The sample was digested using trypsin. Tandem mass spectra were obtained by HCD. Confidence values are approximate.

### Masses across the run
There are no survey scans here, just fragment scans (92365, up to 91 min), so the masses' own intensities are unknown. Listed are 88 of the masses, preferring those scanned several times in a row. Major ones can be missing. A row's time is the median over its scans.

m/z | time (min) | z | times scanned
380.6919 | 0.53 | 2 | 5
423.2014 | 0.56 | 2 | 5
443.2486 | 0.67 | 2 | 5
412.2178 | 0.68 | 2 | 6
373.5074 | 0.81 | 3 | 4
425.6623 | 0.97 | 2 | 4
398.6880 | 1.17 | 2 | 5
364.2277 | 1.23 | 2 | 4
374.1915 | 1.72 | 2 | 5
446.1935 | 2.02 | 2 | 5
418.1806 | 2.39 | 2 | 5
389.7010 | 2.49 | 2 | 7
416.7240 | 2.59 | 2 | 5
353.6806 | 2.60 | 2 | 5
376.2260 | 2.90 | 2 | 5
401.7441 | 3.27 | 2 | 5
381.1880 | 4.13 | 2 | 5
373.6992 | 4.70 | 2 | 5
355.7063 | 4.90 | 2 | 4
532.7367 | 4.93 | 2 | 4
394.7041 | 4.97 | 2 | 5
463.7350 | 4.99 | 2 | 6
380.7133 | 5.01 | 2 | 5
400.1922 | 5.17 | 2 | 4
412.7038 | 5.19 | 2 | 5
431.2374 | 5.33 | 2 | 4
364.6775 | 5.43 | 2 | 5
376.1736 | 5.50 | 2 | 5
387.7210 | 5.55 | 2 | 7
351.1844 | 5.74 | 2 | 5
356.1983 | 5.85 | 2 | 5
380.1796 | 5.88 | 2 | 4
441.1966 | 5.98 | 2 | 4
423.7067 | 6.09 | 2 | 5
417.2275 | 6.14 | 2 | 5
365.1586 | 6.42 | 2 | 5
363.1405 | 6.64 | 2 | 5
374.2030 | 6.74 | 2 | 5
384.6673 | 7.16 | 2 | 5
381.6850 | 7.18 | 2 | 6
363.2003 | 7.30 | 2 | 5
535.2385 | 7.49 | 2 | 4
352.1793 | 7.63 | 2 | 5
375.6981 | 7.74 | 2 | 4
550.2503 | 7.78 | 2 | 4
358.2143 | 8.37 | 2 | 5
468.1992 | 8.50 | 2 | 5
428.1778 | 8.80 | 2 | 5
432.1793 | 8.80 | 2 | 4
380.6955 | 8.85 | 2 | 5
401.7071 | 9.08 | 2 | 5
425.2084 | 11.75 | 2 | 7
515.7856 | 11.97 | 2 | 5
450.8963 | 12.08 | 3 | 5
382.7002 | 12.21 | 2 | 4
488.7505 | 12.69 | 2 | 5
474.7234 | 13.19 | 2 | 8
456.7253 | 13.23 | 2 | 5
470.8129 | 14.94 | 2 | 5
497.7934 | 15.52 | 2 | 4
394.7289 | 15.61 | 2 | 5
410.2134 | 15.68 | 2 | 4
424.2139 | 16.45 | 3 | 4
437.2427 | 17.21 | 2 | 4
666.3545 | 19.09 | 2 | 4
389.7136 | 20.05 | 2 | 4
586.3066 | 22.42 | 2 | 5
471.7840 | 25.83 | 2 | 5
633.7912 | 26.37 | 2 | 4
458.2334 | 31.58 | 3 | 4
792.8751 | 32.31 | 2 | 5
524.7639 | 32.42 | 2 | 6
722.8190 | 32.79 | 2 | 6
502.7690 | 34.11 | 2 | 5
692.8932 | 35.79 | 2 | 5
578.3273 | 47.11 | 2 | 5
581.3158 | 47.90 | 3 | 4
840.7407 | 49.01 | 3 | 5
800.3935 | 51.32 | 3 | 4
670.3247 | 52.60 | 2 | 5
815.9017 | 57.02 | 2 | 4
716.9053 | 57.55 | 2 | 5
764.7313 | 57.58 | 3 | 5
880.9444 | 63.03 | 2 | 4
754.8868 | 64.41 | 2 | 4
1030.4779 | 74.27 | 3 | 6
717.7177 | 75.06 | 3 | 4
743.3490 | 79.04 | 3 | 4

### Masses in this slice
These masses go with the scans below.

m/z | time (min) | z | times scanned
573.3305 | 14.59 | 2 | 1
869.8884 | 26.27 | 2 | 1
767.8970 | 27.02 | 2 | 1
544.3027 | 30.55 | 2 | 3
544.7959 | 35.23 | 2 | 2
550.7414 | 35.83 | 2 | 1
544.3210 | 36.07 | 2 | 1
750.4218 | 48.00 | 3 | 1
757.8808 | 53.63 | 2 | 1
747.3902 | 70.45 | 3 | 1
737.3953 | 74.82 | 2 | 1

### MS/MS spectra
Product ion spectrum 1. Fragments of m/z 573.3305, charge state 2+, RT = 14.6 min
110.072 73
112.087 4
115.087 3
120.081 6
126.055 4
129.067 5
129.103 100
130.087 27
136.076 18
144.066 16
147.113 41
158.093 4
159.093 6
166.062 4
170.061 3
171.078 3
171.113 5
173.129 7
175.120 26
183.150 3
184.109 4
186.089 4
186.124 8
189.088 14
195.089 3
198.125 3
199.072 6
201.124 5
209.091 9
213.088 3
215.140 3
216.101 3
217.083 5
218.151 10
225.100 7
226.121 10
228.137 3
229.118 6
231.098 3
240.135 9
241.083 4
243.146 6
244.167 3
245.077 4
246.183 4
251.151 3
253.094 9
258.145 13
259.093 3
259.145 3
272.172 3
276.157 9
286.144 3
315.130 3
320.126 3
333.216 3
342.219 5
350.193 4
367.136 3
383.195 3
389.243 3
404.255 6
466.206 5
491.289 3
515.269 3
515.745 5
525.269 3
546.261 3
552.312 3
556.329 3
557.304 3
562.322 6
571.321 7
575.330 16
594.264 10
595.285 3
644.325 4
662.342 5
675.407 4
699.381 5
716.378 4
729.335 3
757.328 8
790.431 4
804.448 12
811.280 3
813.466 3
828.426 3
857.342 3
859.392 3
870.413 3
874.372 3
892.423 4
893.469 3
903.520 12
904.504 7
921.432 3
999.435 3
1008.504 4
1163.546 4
Candidate: NKVEATVASVK
Certainty: 99%
Fragment ions: 129.103 (y1-H2O) | 147.113 (y1) | 130.087 (y1-NH3) | 804.448 (y8) | 903.520 (y9) | 226.121 (b2-NH3) | 243.146 (b2) | 404.255 (y4) | 342.219 (b3) | 675.407 (y7) | 246.183 (y2) | 333.216 (y3) | 525.269 (b5-NH3)

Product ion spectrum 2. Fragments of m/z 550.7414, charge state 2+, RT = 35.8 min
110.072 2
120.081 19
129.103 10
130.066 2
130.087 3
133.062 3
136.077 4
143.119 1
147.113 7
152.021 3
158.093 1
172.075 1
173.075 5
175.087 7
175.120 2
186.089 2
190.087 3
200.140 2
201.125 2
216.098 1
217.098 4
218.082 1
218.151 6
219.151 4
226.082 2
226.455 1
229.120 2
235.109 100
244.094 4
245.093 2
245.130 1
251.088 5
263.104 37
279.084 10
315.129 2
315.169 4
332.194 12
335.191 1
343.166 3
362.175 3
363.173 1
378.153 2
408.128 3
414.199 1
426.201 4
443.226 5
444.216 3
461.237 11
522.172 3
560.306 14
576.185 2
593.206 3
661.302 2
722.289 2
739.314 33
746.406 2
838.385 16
Candidate: unidentified

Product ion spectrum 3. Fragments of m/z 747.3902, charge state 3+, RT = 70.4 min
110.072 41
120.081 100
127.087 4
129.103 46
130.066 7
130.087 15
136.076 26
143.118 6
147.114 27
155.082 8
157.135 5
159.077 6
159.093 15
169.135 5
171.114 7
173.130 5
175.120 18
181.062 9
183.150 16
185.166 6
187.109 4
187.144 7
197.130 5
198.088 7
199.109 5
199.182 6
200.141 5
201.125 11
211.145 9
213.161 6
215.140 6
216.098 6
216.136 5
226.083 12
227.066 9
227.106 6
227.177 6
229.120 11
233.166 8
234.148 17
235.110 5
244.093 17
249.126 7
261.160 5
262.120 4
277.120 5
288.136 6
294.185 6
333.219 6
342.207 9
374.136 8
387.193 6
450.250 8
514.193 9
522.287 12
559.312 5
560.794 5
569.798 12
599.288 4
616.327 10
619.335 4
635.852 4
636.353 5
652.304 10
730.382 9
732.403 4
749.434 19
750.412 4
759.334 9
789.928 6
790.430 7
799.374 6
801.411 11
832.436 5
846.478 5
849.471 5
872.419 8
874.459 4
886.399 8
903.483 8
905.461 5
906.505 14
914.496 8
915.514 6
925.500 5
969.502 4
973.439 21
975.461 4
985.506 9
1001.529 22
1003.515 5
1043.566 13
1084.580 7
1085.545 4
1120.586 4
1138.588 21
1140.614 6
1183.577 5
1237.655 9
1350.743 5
Candidate: QDFGTIDILVHSLANGPEVSK
Certainty: 99%
Fragment ions: 120.081 (F immonium) | 129.103 (y1-H2O) | 110.072 (H immonium) | 147.114 (y1) | 1001.529 (y10) | 1138.588 (y11) | 244.093 (b2) | 234.148 (y2) | 130.087 (y1-NH3) | 569.798 (y11 2+) | 226.083 (b2-H2O) | 201.125 (int. SL) | 801.411 (y8) | 229.120 (int. ID) | 616.327 (y6) | 759.334 (b7-H2O) | 1237.655 (y12) | 985.506 (b9-H2O) | 227.066 (b2-NH3) | 730.382 (y7) | 872.419 (b8-H2O) | 155.082 (int. GP) | 914.496 (y9) | 374.136 (b3-NH3) | 1084.580 (b10-H2O) | 790.430 (y15 2+ M+1) | 187.144 (int. TI-CO) | 216.098 (a2) | 185.166 (int. LV-CO) | 213.161 (int. LV) | 199.182 (int. IL-CO) | 333.219 (y3) | 215.140 (int. TI) | 227.177 (int. IL) | 789.928 (y15 2+) | 159.077 (int. GT) | 560.794 (y11-H2O 2+) | 846.478 (y16 2+) | 197.130 (int. TI-H2O) | 925.500 (y18 2+) | 832.436 (b16-H2O 2+) | 173.130 (int. SL-CO) | 1003.515 (b9) | 559.312 (y5) | 216.136 (y2-H2O) | 1350.743 (y13) | 619.335 (y12 2+) | 127.087 (int. GP-CO) | 1120.586 (y11-H2O) | 732.403 (y14 2+) | 187.109 (int. VS) | 1085.545 (b10-NH3)

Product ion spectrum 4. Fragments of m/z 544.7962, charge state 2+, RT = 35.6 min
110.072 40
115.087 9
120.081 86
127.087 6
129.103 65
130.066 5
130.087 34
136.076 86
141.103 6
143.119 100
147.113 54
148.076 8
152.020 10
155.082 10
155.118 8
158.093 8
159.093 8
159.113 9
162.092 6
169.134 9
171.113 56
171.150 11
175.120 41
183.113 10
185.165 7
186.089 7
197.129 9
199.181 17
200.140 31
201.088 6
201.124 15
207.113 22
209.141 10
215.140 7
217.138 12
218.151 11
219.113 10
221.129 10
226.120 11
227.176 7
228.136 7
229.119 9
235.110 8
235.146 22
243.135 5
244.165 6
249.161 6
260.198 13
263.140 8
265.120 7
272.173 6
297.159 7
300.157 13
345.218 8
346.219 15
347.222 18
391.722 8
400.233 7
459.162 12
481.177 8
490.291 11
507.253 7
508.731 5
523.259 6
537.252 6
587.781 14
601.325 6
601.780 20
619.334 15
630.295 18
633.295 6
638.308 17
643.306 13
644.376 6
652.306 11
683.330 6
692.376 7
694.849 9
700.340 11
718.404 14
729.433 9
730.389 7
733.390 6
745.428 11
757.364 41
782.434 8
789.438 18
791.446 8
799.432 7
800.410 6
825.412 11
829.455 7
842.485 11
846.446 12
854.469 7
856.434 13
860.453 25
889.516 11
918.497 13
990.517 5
Candidate: GLEAVQ[+0.9840]TEIK
Certainty: 99%
Fragment ions: 143.119 (a2) | 129.103 (y1-H2O) | 171.113 (b2) | 147.113 (y1) | 130.087 (y1-NH3) | 789.438 (y7) | 619.334 (y5) | 718.404 (y6) | 260.198 (y2) | 300.157 (b3) | 490.291 (y4) | 601.325 (y5-H2O) | 683.330 (b7-NH3)

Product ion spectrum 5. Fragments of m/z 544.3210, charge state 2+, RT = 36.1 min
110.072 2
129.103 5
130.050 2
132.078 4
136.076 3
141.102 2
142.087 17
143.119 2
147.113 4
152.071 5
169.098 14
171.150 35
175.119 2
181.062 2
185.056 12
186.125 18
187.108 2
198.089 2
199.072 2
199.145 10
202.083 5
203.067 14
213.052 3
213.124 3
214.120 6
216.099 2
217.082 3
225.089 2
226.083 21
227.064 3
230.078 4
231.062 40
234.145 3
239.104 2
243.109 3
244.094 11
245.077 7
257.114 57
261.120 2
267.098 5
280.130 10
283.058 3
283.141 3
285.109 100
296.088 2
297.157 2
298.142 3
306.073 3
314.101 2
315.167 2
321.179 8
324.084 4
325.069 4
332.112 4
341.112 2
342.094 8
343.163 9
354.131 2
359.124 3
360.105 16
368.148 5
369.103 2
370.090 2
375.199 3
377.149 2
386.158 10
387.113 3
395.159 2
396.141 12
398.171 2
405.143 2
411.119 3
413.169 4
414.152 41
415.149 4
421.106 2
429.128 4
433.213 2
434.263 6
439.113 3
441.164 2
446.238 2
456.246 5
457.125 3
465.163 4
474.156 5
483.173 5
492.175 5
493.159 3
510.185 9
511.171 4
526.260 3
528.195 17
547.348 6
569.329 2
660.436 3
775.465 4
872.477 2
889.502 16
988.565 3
Candidate: VVNDILLSSK
Certainty: 90%
Fragment ions: 171.150 (a2) | 889.502 (y8) | 199.145 (b2) | 321.179 (y3) | 547.348 (y5) | 434.263 (y4) | 129.103 (y1-H2O) | 147.113 (y1) | 775.465 (y7) | 660.436 (y6) | 988.565 (y9) | 234.145 (y2) | 872.477 (y8-NH3)

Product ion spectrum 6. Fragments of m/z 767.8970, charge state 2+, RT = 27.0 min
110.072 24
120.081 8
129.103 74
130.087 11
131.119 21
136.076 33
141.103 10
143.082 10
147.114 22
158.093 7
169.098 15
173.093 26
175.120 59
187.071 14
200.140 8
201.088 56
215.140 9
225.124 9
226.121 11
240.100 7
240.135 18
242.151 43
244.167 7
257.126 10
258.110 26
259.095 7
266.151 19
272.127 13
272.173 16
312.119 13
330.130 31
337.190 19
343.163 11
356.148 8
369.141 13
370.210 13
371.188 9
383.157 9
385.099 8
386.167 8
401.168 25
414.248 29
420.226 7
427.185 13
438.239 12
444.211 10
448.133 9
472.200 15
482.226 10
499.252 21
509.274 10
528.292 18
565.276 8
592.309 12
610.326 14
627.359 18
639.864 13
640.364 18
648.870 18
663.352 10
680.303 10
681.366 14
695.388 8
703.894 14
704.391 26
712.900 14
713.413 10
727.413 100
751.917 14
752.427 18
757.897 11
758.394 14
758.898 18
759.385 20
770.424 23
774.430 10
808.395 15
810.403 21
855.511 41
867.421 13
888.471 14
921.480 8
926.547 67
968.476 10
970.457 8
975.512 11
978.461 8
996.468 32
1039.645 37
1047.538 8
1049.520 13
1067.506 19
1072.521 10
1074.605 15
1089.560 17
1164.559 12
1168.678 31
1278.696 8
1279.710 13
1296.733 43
Candidate: EKLDQLKDEFNR
Certainty: 60%
Alternative assignments: EKLDQIKDEFNR - 25%
The sequence fits with Ile and with Leu.
Fragment ions for the leading candidate: 175.120 (y1) | 759.385 (p-NH3 2+) | 240.135 (b2-H2O) | 758.898 (p-H2O 2+) | 808.395 (y6) | 1049.520 (y8) | 1164.559 (y9) | 680.303 (y5) | 120.081 (F immonium) | 565.276 (y4) | 921.480 (y7) | 158.093 (y1-NH3)

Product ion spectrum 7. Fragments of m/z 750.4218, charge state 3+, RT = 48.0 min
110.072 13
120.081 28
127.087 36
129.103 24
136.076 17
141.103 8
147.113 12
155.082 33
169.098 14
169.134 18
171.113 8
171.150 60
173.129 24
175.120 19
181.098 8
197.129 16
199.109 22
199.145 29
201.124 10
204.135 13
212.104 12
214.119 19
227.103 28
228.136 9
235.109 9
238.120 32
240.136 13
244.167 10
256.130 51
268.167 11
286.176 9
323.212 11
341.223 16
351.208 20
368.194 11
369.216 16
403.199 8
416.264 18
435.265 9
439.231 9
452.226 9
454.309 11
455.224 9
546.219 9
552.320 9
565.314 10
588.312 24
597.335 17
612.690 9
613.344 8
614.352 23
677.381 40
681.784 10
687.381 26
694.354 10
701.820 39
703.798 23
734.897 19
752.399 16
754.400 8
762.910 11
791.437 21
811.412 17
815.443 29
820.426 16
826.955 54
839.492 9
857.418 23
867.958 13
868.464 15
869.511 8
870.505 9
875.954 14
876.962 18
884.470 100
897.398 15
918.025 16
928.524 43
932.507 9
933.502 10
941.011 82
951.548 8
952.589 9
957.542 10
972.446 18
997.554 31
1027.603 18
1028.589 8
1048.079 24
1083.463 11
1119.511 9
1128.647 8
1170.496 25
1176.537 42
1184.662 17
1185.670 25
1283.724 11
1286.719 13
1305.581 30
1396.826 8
Candidate: VVSEPAAQALVNLSQKPELAGK
Certainty: 90%
Fragment ions: 171.150 (a2) | 199.145 (b2) | 129.103 (y1-H2O) | 614.352 (y6) | 597.335 (y6-NH3) | 1184.662 (y11) | 918.025 (y18 2+) | 204.135 (y2) | 147.113 (y1) | 1283.724 (y12) | 268.167 (b3-H2O) | 957.542 (y9) | 286.176 (b3) | 870.505 (y8) | 869.511 (y17 2+) | 1396.826 (y13)
Probable second peptide in the scan: VPEGFDYELYNR, charge 2, m/z 751.35; its peaks: 175.120 (y1) | 197.129 (b2) | 452.226 (y3) | 565.314 (y4) | 694.354 (y5) | 857.418 (y6) | 972.446 (y7) | 1119.511 (y8) | 1176.537 (y9) | 1305.581 (y10)

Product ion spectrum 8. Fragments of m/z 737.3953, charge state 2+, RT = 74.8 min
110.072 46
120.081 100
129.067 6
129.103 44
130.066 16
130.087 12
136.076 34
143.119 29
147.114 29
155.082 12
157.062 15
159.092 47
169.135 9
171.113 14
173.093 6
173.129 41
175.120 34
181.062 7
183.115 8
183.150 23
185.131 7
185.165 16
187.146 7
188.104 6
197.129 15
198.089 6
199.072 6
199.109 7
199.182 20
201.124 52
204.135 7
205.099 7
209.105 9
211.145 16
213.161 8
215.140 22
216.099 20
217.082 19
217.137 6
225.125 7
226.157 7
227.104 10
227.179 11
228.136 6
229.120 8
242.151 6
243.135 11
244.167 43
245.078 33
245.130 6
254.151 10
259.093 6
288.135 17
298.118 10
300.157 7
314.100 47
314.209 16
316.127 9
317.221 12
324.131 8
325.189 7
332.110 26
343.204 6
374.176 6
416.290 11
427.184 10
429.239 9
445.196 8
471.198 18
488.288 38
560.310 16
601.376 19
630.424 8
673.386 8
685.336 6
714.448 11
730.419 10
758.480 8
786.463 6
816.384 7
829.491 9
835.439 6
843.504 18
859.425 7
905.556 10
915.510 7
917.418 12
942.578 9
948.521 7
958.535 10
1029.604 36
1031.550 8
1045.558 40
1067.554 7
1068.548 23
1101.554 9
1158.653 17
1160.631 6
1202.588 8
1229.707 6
Candidate: DESISVIELPFPK
Certainty: 99%
Fragment ions: 120.081 (F immonium) | 314.100 (b3-H2O) | 129.103 (y1-H2O) | 244.167 (y2) | 488.288 (y4) | 1029.604 (y9) | 245.078 (b2) | 147.114 (y1) | 332.110 (b3) | 217.082 (a2) | 601.376 (y5) | 843.504 (y7) | 130.087 (y1-NH3) | 730.419 (y6) | 427.184 (b4-H2O) | 429.239 (int. SVIE) | 942.578 (y8) | 445.196 (b4) | 226.157 (y2-H2O) | 1229.707 (y11)

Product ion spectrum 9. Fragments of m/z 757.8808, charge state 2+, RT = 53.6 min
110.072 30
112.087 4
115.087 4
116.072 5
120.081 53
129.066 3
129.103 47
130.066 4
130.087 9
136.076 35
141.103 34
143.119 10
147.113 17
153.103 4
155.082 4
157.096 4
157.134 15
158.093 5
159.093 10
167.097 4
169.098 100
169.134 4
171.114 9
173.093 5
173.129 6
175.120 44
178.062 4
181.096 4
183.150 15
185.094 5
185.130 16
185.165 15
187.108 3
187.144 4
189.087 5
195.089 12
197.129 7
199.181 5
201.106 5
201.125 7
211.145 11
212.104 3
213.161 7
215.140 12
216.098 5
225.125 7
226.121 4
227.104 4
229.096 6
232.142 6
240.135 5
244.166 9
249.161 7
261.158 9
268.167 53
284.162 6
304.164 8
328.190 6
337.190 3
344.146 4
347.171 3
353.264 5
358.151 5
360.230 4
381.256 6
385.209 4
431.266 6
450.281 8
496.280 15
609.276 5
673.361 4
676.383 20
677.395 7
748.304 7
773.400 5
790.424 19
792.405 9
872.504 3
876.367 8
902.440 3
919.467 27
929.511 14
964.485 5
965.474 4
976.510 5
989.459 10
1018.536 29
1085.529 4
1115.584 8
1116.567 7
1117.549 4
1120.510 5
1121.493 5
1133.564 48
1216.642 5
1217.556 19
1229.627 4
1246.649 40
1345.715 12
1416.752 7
Candidate: AILPMLQAEEDER
Certainty: 90%
Fragment ions: 175.120 (y1) | 1217.556 (y10) | 185.130 (b2) | 157.134 (a2) | 989.459 (y8) | 304.164 (y2) | 876.367 (y7) | 748.304 (y6) | 609.276 (y10 2+) | 158.093 (y1-NH3) | 1120.510 (y9) | 112.087 (R-NH3 immonium)

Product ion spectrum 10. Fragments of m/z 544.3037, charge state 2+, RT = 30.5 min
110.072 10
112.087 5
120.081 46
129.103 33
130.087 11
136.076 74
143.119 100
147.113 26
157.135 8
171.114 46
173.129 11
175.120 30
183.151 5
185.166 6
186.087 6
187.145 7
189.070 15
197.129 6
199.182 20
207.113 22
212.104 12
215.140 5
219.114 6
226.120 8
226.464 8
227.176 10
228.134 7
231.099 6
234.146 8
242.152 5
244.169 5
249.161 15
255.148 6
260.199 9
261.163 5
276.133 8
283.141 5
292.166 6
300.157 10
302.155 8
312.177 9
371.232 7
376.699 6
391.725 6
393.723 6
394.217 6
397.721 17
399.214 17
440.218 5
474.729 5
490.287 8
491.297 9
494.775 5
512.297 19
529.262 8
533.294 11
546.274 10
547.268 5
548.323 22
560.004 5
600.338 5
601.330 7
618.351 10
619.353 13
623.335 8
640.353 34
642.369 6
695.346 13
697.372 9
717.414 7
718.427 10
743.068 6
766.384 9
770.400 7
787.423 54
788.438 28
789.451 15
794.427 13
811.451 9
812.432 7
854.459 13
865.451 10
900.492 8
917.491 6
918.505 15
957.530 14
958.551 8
Relative to scan 4, the neutral mass is about 0.98 Da lighter. The peaks in common include that scan's b2, b3, y1, y2 and y4. Shifted by that mass: scan 4's y5 to 618.351, y6 to 717.414, y7 to 788.438.
Candidate: GLEAVQTEIK
Certainty: 99%
Fragment ions: 143.119 (a2) | 171.114 (b2) | 129.103 (y1-H2O) | 788.438 (y7) | 147.113 (y1) | 130.087 (y1-NH3) | 300.157 (b3) | 618.351 (y5) | 260.199 (y2) | 490.287 (y4) | 717.414 (y6) | 601.330 (y5-NH3) | 371.232 (y3-H2O) | 917.491 (y8) | 600.338 (y5-H2O)

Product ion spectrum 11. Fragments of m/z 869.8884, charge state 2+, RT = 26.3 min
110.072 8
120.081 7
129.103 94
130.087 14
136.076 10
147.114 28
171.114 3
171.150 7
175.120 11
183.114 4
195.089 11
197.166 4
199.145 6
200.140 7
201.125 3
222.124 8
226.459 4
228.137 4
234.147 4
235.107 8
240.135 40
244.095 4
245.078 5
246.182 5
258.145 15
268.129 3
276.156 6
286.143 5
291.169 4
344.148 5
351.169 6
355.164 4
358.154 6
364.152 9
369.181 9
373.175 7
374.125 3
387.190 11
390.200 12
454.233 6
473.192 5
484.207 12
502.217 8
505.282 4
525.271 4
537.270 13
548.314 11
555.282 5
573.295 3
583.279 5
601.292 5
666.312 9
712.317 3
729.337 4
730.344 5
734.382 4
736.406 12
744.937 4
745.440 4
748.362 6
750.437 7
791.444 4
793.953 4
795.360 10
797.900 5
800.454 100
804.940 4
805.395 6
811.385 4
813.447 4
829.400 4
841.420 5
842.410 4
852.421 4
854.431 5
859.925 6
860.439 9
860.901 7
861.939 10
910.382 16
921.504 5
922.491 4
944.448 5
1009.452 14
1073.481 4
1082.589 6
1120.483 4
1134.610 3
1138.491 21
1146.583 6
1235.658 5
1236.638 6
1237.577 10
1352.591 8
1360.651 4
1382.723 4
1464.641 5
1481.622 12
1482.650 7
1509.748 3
Candidate: EKEDVEVDEEFNEK
Certainty: 99%
Fragment ions: 129.103 (y1-H2O) | 240.135 (b2-H2O) | 147.114 (y1) | 1138.491 (y9) | 910.382 (y7) | 258.145 (b2) | 130.087 (y1-NH3) | 1009.452 (y8) | 537.270 (y4) | 1481.622 (y12) | 484.207 (b4-H2O) | 390.200 (y3) | 387.190 (b3) | 795.360 (y6) | 1237.577 (y10) | 666.312 (y5) | 369.181 (b3-H2O) | 1352.591 (y11) | 502.217 (b4) | 120.081 (F immonium) | 373.175 (y3-NH3) | 276.156 (y2) | 344.148 (int. EDV) | 601.292 (b5) | 583.279 (b5-H2O) | 473.192 (int. EDVE) | 829.400 (b7) | 811.385 (b7-H2O) | 1120.483 (y9-H2O) | 1073.481 (b9) | 712.317 (b6-H2O) | 573.295 (a5)

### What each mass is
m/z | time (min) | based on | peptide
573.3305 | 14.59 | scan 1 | NKVEATVASVK
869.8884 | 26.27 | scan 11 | EKEDVEVDEEFNEK
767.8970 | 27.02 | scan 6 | EKLDQLKDEFNR (I or L uncertain)
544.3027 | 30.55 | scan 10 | GLEAVQTEIK
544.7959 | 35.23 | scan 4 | GLEAVQ[+0.9840]TEIK
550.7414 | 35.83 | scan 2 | unlabelled
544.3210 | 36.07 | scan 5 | VVNDILLSSK
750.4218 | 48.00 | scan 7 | VVSEPAAQALVNLSQKPELAGK
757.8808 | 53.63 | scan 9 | AILPMLQAEEDER
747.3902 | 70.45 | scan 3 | QDFGTIDILVHSLANGPEVSK
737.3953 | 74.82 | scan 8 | DESISVIELPFPK